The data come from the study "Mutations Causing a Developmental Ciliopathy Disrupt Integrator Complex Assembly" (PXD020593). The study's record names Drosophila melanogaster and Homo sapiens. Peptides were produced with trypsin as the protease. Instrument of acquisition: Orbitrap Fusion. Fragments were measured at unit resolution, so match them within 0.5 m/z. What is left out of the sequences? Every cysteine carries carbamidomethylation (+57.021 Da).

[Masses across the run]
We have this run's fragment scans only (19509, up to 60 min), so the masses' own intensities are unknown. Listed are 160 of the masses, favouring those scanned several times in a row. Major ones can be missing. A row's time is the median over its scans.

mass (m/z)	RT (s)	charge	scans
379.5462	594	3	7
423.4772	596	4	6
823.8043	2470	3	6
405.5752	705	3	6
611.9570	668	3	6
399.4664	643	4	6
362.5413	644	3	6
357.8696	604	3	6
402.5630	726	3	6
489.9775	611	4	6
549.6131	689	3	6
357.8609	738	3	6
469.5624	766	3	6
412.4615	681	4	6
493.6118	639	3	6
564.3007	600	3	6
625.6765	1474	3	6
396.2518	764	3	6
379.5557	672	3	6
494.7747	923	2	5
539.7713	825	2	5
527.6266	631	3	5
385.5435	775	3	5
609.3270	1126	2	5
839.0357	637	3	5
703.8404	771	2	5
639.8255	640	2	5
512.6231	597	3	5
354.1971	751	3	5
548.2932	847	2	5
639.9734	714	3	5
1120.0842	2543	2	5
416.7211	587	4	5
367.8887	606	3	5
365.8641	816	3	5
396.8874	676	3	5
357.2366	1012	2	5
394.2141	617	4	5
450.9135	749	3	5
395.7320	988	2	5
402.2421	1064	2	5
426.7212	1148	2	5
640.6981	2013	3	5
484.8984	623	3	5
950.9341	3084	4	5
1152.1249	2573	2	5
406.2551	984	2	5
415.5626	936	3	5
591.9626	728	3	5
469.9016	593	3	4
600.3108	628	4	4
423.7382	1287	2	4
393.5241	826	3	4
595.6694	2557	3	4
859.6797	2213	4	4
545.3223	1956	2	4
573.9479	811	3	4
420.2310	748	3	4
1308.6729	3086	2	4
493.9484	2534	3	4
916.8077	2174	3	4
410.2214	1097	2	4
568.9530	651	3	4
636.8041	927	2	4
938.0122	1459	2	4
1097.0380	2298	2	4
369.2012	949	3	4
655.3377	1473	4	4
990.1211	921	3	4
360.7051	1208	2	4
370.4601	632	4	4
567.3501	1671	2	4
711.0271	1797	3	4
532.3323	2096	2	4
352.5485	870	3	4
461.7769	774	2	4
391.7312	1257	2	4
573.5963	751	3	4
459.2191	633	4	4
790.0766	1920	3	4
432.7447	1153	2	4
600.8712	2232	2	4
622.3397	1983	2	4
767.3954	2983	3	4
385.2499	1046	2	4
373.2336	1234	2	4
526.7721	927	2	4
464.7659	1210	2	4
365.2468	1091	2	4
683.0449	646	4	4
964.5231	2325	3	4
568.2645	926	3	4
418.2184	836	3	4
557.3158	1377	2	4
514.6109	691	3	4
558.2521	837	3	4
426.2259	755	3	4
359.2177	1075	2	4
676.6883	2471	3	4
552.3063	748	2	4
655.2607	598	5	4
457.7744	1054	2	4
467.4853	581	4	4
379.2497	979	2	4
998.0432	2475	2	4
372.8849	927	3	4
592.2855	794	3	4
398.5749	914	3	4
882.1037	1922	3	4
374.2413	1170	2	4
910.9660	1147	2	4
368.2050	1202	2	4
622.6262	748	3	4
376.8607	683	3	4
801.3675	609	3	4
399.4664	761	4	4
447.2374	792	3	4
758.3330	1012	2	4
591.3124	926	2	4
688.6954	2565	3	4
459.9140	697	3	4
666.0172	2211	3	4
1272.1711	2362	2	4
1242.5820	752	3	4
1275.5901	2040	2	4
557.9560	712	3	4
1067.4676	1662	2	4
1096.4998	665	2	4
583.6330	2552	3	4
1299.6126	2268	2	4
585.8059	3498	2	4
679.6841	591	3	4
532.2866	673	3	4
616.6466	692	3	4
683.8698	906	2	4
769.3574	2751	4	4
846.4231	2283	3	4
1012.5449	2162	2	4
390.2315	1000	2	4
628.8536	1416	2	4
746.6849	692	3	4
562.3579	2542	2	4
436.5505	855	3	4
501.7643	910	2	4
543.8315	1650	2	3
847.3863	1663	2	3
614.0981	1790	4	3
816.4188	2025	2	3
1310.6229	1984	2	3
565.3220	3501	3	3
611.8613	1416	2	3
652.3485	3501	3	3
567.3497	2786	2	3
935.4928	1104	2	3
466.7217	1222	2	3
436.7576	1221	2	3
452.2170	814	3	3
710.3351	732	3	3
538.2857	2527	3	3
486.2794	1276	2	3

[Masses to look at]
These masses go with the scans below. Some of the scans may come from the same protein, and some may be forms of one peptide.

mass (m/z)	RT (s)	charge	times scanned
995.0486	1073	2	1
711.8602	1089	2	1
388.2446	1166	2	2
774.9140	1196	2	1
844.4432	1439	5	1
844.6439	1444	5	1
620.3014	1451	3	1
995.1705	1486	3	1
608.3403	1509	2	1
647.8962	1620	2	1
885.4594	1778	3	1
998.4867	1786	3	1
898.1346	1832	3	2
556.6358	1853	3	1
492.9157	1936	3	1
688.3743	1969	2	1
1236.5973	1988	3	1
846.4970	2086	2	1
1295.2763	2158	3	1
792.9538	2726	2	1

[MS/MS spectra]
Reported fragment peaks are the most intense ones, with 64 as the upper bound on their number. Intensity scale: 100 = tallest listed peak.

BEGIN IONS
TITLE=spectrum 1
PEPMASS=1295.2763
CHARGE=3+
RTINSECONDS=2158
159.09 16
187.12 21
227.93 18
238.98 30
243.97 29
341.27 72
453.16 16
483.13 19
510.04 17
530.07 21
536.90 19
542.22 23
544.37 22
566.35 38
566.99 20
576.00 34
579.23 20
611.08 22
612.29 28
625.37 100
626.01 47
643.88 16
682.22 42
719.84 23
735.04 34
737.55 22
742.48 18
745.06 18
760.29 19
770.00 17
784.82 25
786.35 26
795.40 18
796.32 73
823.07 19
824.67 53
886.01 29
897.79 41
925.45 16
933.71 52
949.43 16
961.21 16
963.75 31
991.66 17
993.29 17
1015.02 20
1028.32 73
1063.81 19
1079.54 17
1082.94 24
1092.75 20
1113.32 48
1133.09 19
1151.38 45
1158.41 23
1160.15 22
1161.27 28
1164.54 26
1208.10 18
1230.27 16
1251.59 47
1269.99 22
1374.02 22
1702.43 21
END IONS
Suggested sequence: unassigned

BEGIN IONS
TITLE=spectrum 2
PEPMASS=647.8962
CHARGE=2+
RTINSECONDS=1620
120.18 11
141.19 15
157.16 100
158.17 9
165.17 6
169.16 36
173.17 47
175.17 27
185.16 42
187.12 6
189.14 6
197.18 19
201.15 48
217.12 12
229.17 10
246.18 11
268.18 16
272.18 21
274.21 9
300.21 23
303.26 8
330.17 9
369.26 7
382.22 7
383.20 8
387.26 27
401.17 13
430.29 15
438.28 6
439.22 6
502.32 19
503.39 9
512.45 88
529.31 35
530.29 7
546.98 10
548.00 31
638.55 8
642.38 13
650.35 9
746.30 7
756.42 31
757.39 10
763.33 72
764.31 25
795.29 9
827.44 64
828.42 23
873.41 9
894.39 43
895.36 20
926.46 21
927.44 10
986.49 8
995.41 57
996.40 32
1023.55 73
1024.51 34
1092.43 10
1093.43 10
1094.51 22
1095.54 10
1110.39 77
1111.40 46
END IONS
Suggested sequence: SIAPVANIVAIAR - 0.99
Assignments: 173.17 [a2], 175.17 [y1], 201.15 [b2], 246.18 [y2], 272.18 [b3], 369.26 [b4], 430.29 [y4], 512.45 [y10²⁺], 529.31 [y5], 530.29 [y5+i], 548.00 [y11²⁺], 642.38 [y6], 756.42 [y7], 757.39 [y7+i], 827.44 [y8], 828.42 [y8+i], 926.46 [y9], 927.44 [y9+i], 1023.55 [y10], 1024.51 [y10+i], 1094.51 [y11], 1095.54 [y11+i]

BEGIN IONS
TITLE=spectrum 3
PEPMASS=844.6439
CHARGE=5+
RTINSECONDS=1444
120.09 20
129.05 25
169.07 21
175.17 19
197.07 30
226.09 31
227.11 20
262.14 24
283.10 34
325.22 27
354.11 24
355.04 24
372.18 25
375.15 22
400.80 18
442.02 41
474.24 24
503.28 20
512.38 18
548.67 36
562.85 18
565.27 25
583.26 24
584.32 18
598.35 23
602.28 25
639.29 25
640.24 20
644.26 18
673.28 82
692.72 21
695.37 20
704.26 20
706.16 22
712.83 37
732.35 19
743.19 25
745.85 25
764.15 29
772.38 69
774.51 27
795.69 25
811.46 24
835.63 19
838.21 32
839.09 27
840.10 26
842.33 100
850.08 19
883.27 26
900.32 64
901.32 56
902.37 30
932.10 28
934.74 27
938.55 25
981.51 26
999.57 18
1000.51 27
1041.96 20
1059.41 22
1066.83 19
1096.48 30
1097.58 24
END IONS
Suggested sequence: LHQHQVVPGQATQPQQSFSQQKPIDPTDPVQVAQVLSR selected as M+2 - 0.90
Assignments: 120.09 [immonium F], 262.14 [y2], 372.18 [b6²⁺], 375.15 [y3], 474.24 [y4], 548.67 [y10²⁺], 562.85 [b10²⁺], 598.35 [b11²⁺], 602.28 [y5], 644.26 [b5], 673.28 [y6], 712.83 [b13²⁺], 743.19 [b6 or b20³⁺], 772.38 [y7], 842.33 [b7], 900.32 [y8], 932.10 [y17²⁺ or y25³⁺], 981.51 [y9-H2O], 999.57 [y9], 1096.48 [y10], 1097.58 [y10+i]

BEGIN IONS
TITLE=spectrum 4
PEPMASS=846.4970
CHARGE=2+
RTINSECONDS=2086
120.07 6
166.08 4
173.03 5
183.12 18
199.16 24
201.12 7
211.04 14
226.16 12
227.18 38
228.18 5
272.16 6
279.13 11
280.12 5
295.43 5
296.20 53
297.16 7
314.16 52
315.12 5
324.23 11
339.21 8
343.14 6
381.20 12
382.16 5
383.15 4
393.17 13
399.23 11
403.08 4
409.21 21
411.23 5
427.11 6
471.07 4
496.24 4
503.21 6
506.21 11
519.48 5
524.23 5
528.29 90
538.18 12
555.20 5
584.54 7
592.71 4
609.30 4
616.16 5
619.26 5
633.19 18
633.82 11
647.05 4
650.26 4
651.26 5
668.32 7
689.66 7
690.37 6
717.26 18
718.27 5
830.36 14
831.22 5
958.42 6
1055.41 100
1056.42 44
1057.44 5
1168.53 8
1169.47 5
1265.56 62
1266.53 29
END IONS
Suggested sequence: LLSLPLPQITLCAPR - 0.99
Assignments: 199.16 [a2], 227.18 [b2], 272.16 [y2], 296.20 [b3-H2O], 314.16 [b3], 343.14 [y3], 399.23 [a4], 409.21 [b4-H2O], 427.11 [b4], 496.24 [a5], 503.21 [y4], 506.21 [b5-H2O], 524.23 [b5], 528.29 [y9²⁺], 609.30 [a6], 616.16 [y5], 619.26 [b6-H2O], 633.19 [y11²⁺], 717.26 [y6], 718.27 [y6+i], 830.36 [y7], 831.22 [y7+i], 1055.41 [y9], 1056.42 [y9+i], 1168.53 [y10], 1169.47 [y10+i], 1265.56 [y11], 1266.53 [y11+i]

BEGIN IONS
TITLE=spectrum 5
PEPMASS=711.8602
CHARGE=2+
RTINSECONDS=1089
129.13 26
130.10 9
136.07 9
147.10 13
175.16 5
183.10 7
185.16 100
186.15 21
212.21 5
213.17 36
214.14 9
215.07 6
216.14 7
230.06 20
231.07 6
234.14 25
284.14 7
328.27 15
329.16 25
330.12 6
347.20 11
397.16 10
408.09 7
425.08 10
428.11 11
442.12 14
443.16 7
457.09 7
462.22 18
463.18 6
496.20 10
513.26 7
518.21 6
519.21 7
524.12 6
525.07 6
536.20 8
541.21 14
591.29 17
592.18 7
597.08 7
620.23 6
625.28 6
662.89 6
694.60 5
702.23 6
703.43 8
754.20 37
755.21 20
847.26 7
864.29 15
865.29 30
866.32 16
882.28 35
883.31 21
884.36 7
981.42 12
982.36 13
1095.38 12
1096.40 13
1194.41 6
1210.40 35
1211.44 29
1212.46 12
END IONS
Suggested sequence: IVDNVQYEDISK - 0.99
Assignments: 129.13 [y1-H2O], 136.07 [immonium Y], 147.10 [y1], 185.16 [a2], 213.17 [b2], 216.14 [y2-H2O], 234.14 [y2], 328.27 [b3], 329.16 [y3-H2O], 347.20 [y3], 425.08 [b4-NH3], 442.12 [b4], 462.22 [y4], 463.18 [y4+i], 513.26 [a5], 524.12 [b5-NH3], 541.21 [b5], 591.29 [y5], 592.18 [y5+i], 754.20 [y6], 755.21 [y6+i], 864.29 [y7-H2O], 882.28 [y7], 883.31 [y7+i], 981.42 [y8], 1095.38 [y9], 1210.40 [y10], 1211.44 [y10+i]

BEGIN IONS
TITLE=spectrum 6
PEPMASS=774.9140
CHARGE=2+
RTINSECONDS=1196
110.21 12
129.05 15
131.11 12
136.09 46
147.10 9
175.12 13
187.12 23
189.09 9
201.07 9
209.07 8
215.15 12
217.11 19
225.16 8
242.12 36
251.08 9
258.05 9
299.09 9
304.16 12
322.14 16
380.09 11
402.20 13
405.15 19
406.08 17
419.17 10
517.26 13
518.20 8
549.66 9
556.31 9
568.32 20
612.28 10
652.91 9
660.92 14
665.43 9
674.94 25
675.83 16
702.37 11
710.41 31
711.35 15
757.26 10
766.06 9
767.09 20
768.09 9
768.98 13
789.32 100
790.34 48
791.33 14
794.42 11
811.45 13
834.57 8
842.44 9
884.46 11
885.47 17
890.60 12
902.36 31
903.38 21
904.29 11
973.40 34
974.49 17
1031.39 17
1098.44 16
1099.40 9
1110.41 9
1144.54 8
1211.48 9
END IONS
Suggested sequence: LQYLQQQQLMQK - 0.99
Assignments: 129.05 [y1-H2O], 136.09 [immonium Y], 147.10 [y1], 242.12 [b2], 258.05 [y2-NH3], 405.15 [b3], 406.08 [y3], 518.20 [b4], 757.26 [b6-NH3 or y6-H2O], 766.06 [prec-H2O²⁺], 884.46 [b7-H2O], 902.36 [b7], 903.38 [y7], 904.29 [y7+i], 1031.39 [y8], 1144.54 [y9]

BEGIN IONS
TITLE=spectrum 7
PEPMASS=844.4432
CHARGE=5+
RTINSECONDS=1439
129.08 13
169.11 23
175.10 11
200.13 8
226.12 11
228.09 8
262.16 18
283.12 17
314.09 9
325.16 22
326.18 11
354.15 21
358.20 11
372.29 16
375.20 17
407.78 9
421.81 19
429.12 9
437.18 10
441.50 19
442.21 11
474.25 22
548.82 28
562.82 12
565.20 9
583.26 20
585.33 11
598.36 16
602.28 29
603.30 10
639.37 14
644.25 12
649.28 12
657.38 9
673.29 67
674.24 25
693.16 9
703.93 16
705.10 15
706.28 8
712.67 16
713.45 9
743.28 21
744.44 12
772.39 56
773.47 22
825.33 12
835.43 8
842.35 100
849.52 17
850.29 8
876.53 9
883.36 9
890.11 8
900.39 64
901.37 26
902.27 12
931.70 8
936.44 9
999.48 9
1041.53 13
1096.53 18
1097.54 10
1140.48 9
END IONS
Suggested sequence: LHQHQVVPGQATQPQQSFSQQKPIDPTDPVQVAQVLSR selected as M+1 - 0.95
Assignments: 175.10 [y1], 262.16 [y2], 372.29 [b6²⁺], 375.20 [y3], 421.81 [b7²⁺], 474.25 [y4], 548.82 [y10²⁺], 562.82 [b10²⁺], 598.36 [b11²⁺], 602.28 [y5], 603.30 [y5+i], 644.25 [b5], 673.29 [y6], 674.24 [y6+i], 743.28 [b6], 744.44 [b6+i], 772.39 [y7], 773.47 [y7+i], 825.33 [b7-NH3 or b15²⁺], 842.35 [b7], 900.39 [y8], 901.37 [y8+i], 999.48 [y9], 1096.53 [y10], 1097.54 [y10+i]

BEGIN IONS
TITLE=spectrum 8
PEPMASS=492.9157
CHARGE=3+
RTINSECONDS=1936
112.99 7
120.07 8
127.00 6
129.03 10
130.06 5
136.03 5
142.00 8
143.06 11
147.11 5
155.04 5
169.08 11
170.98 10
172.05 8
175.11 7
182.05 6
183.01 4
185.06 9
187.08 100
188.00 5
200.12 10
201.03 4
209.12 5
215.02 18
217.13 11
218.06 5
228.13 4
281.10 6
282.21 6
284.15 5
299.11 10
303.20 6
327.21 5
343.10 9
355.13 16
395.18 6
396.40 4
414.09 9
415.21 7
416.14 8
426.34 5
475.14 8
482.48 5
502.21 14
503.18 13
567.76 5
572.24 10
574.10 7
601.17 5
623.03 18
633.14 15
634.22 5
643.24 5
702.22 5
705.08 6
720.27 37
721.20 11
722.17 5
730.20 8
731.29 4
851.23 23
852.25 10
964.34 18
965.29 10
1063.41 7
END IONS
Suggested sequence: DVQAVLMSMFHAK - 0.99
Assignments: 120.07 [immonium F], 129.03 [y1-H2O], 147.11 [y1], 187.08 [a2], 200.12 [y2-H2O], 215.02 [b2], 343.10 [b3], 355.13 [y3], 414.09 [b4], 426.34 [y7²⁺], 502.21 [y4], 567.76 [y10²⁺], 633.14 [y5], 634.22 [y5+i], 702.22 [y6-H2O], 720.27 [y6], 721.20 [y6+i], 851.23 [y7], 852.25 [y7+i], 964.34 [y8], 965.29 [y8+i], 1063.41 [y9]

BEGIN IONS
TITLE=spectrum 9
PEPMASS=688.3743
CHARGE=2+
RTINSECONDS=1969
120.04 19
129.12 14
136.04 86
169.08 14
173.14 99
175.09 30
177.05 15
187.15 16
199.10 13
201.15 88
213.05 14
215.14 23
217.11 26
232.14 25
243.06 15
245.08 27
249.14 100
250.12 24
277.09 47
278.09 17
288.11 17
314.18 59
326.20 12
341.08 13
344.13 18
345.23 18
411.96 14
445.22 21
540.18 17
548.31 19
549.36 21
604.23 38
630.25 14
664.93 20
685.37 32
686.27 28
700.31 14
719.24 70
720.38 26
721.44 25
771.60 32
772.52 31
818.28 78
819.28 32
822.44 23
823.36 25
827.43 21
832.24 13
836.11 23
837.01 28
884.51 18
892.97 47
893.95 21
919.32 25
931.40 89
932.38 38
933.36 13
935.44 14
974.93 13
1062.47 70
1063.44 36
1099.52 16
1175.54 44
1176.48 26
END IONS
Suggested sequence: TVLMLVDQMIGR - 0.99
Assignments: 173.14 [a2], 175.09 [y1], 201.15 [b2], 232.14 [y2], 314.18 [b3], 345.23 [y3], 445.22 [b4], 540.18 [b5-H2O], 604.23 [y5], 719.24 [y6], 720.38 [y6+i], 818.28 [y7], 819.28 [y7+i], 931.40 [y8], 932.38 [y8+i], 1062.47 [y9], 1063.44 [y9+i], 1175.54 [y10], 1176.48 [y10+i]

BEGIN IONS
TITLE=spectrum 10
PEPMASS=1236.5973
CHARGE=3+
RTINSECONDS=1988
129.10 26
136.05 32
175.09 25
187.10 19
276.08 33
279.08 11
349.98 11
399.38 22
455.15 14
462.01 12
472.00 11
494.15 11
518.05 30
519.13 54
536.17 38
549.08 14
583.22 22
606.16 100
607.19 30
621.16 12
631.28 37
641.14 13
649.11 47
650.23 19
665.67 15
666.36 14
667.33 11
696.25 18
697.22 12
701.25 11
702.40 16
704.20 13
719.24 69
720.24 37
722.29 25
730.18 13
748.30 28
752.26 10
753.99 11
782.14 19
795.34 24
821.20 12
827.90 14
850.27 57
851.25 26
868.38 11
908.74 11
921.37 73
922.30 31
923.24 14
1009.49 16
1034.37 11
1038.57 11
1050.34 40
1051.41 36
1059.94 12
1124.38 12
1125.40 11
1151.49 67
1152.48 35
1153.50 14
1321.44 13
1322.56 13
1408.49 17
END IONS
Suggested sequence: SVYDALVKPDNQIVDYNTTYSGITEAMLSNETR - 0.99
Assignments: 136.05 [immonium Y], 175.09 [y1], 187.10 [b2], 276.08 [y2], 349.98 [b3], 518.05 [b5-H2O], 519.13 [y4], 536.17 [b5], 606.16 [y5], 607.19 [y5+i], 631.28 [b6-H2O], 649.11 [b6], 650.23 [b6+i], 665.67 [b12²⁺], 701.25 [y6-H2O], 719.24 [y6], 720.24 [y6+i], 722.29 [b13²⁺], 730.18 [b7-H2O], 748.30 [b7], 850.27 [y7], 851.25 [y7+i], 921.37 [y8], 922.30 [y8+i], 1009.49 [b18-H2O²⁺], 1050.34 [y9], 1059.94 [b19-H2O²⁺], 1151.49 [y10], 1152.48 [y10+i], 1321.44 [y12], 1322.56 [y12+i], 1408.49 [y13]

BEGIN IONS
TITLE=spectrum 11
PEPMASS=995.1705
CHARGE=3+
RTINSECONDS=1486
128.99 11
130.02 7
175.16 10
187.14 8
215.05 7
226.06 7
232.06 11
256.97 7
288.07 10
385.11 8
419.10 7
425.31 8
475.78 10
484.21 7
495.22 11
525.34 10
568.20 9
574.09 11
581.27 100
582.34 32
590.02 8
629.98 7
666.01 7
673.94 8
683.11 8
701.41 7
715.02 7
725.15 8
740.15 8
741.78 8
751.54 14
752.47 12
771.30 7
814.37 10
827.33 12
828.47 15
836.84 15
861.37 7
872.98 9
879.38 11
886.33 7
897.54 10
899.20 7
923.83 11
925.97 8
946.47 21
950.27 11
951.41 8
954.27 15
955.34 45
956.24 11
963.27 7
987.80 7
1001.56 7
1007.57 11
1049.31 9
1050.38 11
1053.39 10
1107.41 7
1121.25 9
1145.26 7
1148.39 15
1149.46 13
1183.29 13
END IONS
Suggested sequence: RFDGMSQQVVAGGMQQQQQQGLPPVIR - 0.99
Assignments: 128.99 [a1], 175.16 [y1], 288.07 [y2], 419.10 [b3], 475.78 [b8²⁺], 484.21 [y4], 525.34 [b9²⁺], 568.20 [y10²⁺], 581.27 [y5], 582.34 [y5+i], 751.54 [y7], 879.38 [y8], 950.27 [b8], 1007.57 [y9], 1049.31 [b9], 1053.39 [b19²⁺], 1148.39 [b10], 1149.46 [b10+i]

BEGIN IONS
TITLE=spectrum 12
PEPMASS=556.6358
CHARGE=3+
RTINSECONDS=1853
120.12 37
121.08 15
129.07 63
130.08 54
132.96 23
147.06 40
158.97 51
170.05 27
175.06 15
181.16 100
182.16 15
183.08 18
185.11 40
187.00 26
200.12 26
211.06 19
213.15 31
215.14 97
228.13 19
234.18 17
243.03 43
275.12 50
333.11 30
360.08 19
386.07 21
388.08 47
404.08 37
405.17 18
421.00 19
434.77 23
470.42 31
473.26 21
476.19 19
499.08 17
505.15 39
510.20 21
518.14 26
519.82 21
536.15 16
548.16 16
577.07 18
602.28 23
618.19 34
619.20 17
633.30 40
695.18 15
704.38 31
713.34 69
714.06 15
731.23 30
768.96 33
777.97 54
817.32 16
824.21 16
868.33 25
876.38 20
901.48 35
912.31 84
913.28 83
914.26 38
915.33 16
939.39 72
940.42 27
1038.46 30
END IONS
Suggested sequence: IECNLVAHLLTAWK - 0.99
Assignments: 129.07 [y1-H2O], 147.06 [y1], 158.97 [immonium W], 243.03 [b2], 333.11 [y2], 386.07 [y3-H2O], 404.08 [y3], 434.77 [y7²⁺], 470.42 [y8²⁺], 499.08 [b4-H2O], 505.15 [y4], 519.82 [y9²⁺], 618.19 [y5], 619.20 [y5+i], 633.30 [y11²⁺ or b11²⁺], 713.34 [y12²⁺], 731.23 [y6], 777.97 [y13²⁺], 868.33 [y7], 939.39 [y8], 940.42 [y8+i], 1038.46 [y9]

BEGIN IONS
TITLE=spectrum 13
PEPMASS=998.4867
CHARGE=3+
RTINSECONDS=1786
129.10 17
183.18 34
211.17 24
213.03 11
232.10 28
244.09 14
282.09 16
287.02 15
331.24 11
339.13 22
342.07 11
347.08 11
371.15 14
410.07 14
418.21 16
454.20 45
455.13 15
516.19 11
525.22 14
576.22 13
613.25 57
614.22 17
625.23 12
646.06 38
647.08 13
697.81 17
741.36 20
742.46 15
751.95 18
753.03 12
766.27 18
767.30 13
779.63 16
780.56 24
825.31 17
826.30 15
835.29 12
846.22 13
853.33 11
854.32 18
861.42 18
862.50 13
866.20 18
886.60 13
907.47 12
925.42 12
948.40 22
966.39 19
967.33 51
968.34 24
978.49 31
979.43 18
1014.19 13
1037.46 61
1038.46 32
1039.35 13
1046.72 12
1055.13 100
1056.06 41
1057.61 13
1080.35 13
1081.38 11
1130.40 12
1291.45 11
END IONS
Suggested sequence: LHSAQSAASLAPIQDPDPLLTCDLMDGR selected as M+1 - 0.85
Assignments: 232.10 [y2], 347.08 [y3], 646.06 [y11²⁺], 751.95 [y13²⁺], 766.27 [b8], 825.31 [a9], 835.29 [b9-H2O], 853.33 [b9], 866.20 [y7], 966.39 [b10], 967.33 [y8], 968.34 [y8+i], 978.49 [y17²⁺], 1014.19 [y18²⁺], 1037.46 [b11], 1038.46 [b11+i], 1055.13 [b21-H2O²⁺], 1080.35 [y9], 1081.38 [y9+i]

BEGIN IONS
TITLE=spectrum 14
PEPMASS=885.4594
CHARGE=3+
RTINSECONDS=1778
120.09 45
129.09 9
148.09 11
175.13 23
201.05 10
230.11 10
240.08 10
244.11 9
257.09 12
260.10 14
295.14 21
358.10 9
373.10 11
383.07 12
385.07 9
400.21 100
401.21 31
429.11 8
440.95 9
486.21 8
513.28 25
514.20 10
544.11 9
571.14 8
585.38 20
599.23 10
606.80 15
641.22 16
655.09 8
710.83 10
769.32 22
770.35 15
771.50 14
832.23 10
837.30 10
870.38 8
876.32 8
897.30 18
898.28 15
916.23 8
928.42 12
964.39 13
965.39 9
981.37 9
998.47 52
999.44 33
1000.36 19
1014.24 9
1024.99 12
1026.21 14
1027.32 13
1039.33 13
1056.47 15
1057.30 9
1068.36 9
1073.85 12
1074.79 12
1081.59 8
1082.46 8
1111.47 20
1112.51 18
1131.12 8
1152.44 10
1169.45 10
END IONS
Suggested sequence: LSNDNQQQQIMQLITQQQLPQR selected as M+2 - 0.99
Assignments: 175.13 [y1], 201.05 [b2], 383.07 [y3-NH3], 400.21 [y3], 401.21 [y3+i], 513.28 [y4], 514.20 [y4+i], 544.11 [b5], 641.22 [y5], 769.32 [y6], 897.30 [y7], 928.42 [b8], 998.47 [y8], 999.44 [y8+i], 1039.33 [b9-NH3], 1056.47 [b9], 1057.30 [b9+i], 1111.47 [y9], 1152.44 [b10-NH3], 1169.45 [b10 or y19²⁺]

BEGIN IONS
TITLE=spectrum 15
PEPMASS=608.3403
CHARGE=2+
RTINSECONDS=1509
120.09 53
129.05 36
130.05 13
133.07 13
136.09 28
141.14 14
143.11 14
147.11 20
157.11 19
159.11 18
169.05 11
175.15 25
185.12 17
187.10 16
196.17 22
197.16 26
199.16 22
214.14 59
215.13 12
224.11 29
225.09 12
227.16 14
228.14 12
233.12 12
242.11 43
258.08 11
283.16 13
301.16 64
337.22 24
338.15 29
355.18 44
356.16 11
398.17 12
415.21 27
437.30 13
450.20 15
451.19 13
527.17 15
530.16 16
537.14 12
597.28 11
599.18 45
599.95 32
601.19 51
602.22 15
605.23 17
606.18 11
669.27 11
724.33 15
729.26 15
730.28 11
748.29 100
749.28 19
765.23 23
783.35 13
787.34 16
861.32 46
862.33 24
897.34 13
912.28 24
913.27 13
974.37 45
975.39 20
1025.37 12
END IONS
Suggested sequence: QLLLFADNPGK - 0.99
Assignments: 120.09 [immonium F], 129.05 [y1-H2O], 147.11 [y1], 187.10 [y2-NH3], 214.14 [a2], 224.11 [b2-H2O], 242.11 [b2], 283.16 [y3-H2O], 301.16 [y3], 337.22 [b3-H2O], 338.15 [b3-NH3], 355.18 [b3], 356.16 [b3+i], 398.17 [y4-NH3], 415.21 [y4], 450.20 [b4-H2O], 530.16 [y5], 597.28 [b5-H2O], 599.18 [prec-H2O²⁺], 601.19 [y6], 602.22 [y6+i], 669.27 [b6-NH3], 748.29 [y7], 749.28 [y7+i], 783.35 [b7-H2O], 861.32 [y8], 862.33 [y8+i], 897.34 [b8-H2O], 974.37 [y9], 975.39 [y9+i]

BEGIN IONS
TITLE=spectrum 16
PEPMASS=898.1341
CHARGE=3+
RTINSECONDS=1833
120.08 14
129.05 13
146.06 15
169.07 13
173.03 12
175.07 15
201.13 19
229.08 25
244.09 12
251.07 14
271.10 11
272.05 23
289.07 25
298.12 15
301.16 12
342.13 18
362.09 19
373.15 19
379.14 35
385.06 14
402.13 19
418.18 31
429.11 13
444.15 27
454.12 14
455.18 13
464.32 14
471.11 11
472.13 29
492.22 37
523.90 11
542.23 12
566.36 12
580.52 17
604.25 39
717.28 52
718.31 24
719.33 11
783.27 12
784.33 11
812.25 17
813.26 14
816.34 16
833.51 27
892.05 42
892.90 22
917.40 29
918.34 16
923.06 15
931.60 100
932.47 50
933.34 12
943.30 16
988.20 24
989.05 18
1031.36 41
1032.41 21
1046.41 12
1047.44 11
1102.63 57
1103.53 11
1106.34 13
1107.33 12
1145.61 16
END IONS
Suggested sequence: IQHIPVDENLQFNLNTVLCAPTR - 0.99
Assignments: 120.08 [immonium F], 175.07 [y1], 362.09 [b3-NH3], 373.15 [y3], 379.14 [b3], 402.13 [b7²⁺], 444.15 [y4], 492.22 [b4], 523.90 [b9²⁺], 580.52 [b10²⁺], 604.25 [y5], 717.28 [y6], 718.31 [y6+i], 816.34 [y7], 892.05 [prec-H2O³⁺], 917.40 [y8], 918.34 [y8+i], 1031.36 [y9], 1032.41 [y9+i], 1046.41 [b9]

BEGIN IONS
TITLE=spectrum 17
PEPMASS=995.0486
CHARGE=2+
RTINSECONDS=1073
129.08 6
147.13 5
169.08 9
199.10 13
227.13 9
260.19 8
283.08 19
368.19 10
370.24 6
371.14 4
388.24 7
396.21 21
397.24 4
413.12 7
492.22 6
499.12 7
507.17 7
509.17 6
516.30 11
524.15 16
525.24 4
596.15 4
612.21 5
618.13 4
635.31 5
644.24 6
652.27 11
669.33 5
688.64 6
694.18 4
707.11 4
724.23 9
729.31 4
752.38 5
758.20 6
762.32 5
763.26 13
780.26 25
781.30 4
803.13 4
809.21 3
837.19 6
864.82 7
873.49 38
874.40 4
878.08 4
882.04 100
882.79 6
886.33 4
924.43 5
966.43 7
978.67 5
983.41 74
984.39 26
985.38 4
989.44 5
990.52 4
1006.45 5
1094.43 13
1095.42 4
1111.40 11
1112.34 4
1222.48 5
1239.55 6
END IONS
Suggested sequence: IIPANLQQQPQNQQQIK - 0.99
Assignments: 129.08 [y1-H2O], 147.13 [y1], 199.10 [a2], 227.13 [b2], 260.19 [y2], 370.24 [y3-H2O], 388.24 [y3], 509.17 [b5], 516.30 [y4], 644.24 [y5], 882.04 [y15²⁺], 886.33 [y7], 966.43 [y8-NH3], 983.41 [y8], 984.39 [y8+i], 989.44 [b9-NH3], 1006.45 [b9], 1094.43 [y9-NH3], 1095.42 [y9-NH3+i], 1111.40 [y9], 1112.34 [y9+i], 1239.55 [y10]

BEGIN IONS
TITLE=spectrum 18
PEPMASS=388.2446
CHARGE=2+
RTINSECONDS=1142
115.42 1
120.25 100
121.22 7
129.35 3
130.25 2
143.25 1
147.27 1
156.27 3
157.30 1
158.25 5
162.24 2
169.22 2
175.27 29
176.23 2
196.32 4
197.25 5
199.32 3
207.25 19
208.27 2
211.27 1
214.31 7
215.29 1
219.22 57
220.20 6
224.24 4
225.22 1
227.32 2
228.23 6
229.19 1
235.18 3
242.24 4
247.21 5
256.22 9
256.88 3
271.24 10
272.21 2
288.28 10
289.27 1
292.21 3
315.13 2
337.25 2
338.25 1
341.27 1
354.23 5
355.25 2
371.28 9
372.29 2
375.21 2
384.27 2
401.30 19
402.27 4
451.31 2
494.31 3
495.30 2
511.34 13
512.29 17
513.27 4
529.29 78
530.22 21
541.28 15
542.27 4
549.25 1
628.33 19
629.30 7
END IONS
Suggested sequence: FVALVAR - 0.95
Assignments: 175.27 [y1], 219.22 [a2], 247.21 [b2], 511.34 [y5-H2O], 512.29 [b5-H2O or y5-NH3], 529.29 [y5], 628.33 [y6], 629.30 [y6+i]

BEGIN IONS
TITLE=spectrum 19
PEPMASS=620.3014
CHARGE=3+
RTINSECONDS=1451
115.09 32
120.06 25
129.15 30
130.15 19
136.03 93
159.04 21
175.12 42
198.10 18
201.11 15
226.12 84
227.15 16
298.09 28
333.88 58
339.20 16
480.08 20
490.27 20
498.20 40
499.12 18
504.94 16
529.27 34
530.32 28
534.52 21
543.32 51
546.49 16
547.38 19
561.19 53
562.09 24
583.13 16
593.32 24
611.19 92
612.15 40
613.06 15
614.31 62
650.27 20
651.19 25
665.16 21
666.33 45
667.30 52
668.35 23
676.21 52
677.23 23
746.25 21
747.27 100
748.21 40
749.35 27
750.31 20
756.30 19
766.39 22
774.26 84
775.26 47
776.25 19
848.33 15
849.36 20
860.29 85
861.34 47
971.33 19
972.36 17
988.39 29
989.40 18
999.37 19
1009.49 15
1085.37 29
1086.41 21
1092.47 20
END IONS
Suggested sequence: HCTVIYPQLADAWER - 0.99
Assignments: 136.03 [immonium Y], 159.04 [immonium W], 175.12 [y1], 298.09 [b2], 480.08 [b4-H2O], 490.27 [y3], 498.20 [b4], 499.12 [b4+i], 543.32 [y9²⁺], 561.19 [y4], 562.09 [y4+i], 611.19 [b5], 612.15 [b5+i], 614.31 [prec-H2O³⁺], 650.27 [b11²⁺], 676.21 [y5], 677.23 [y5+i], 746.25 [a6], 747.27 [y6], 748.21 [y6+i], 756.30 [b6-H2O], 774.26 [b6], 775.26 [b6+i], 860.29 [y7], 988.39 [y8], 989.40 [y8+i], 999.37 [b8], 1085.37 [y9], 1086.41 [y9+i]

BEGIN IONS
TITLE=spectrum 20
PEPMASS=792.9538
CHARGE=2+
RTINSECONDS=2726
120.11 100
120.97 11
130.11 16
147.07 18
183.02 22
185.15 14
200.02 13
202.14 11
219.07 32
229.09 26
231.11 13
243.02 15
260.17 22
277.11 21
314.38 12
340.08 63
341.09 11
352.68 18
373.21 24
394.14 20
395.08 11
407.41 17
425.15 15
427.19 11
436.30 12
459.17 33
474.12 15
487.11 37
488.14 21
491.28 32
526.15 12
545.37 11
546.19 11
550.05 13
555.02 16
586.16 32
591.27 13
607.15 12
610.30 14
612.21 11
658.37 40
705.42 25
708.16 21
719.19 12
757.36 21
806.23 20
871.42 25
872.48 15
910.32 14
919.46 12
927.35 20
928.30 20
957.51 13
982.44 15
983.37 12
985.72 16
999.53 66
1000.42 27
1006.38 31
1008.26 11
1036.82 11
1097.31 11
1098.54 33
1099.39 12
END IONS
Suggested sequence: (-17.03)-QVEFVQNVIATILK - 0.99
Assignments: 120.11 [immonium F], 147.07 [y1], 183.02 [a2], 243.02 [y2-NH3], 260.17 [y2], 340.08 [b3], 373.21 [y3], 436.30 [y8²⁺], 459.17 [a4], 474.12 [y4], 487.11 [b4], 545.37 [y5], 586.16 [b5], 658.37 [y6], 757.36 [y7], 871.42 [y8], 872.48 [y8+i], 910.32 [b8-NH3], 927.35 [b8], 999.53 [y9], 1000.42 [y9+i], 1098.54 [y10], 1099.39 [y10+i]

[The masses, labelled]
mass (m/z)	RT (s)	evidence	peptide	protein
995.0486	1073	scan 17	IIPANLQQQPQNQQQIK	Ptip
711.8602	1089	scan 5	IVDNVQYEDISK	kin17
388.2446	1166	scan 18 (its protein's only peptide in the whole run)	FVALVAR	gzl (rests on one peptide)
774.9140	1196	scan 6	LQYLQQQQLMQK	Ptip
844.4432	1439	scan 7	LHQHQVVPGQATQPQQSFSQQKPIDPTDPVQVAQVLSR selected as M+1	Ptip
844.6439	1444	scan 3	LHQHQVVPGQATQPQQSFSQQKPIDPTDPVQVAQVLSR selected as M+2	Ptip
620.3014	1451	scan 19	HCTVIYPQLADAWER	FI18136p1 (Q2PDP6)
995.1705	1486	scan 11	RFDGMSQQVVAGGMQQQQQQGLPPVIR	nej
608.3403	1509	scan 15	QLLLFADNPGK	kin17
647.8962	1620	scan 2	SIAPVANIVAIAR	FI18136p1 (Q2PDP6)
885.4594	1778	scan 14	LSNDNQQQQIMQLITQQQLPQR selected as M+2	Ptip
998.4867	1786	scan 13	LHSAQSAASLAPIQDPDPLLTCDLMDGR selected as M+1	nej
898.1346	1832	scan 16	IQHIPVDENLQFNLNTVLCAPTR	Ptip
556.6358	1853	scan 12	IECNLVAHLLTAWK	Ptip
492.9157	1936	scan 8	DVQAVLMSMFHAK	FI18136p1 (Q2PDP6)
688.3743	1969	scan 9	TVLMLVDQMIGR	CkIalpha
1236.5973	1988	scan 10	SVYDALVKPDNQIVDYNTTYSGITEAMLSNETR	FI18136p1 (Q2PDP6)
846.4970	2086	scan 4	LLSLPLPQITLCAPR	FI18136p1 (Q2PDP6)
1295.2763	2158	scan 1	unassigned	-
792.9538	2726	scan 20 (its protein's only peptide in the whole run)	(-17.03)-QVEFVQNVIATILK	RhoGAPp190 (rests on one peptide)

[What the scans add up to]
- Scans 2, 4, 8, 10 and 19: 5 peptides of FI18136p1 (Dmel\CG12877, Q2PDP6, Drosophila melanogaster). These scans cover residues 59-73, 513-525, 598-612, 861-893 and 897-909 of its 991 residues.
- Scans 3, 6, 7, 12, 14, 16 and 17: 6 peptides of PAX-interacting protein 1 (Ptip, Q9VUB7, Drosophila melanogaster). These scans cover residues 362-378, 754-791, 1150-1161, 1210-1231, 2007-2020 and 2154-2176 of its 2294 residues.
- Scans 5 and 15: 2 peptides of RE65257p (kin17, Q8SXR2, Drosophila melanogaster). These scans cover residues 53-63 and 375-386 of its 390 residues.
- Scans 11 and 13: 2 peptides of histone acetyltransferase (nej, M9MS40, Drosophila melanogaster). These scans cover residues 731-757 and 2271-2298 of its 3282 residues.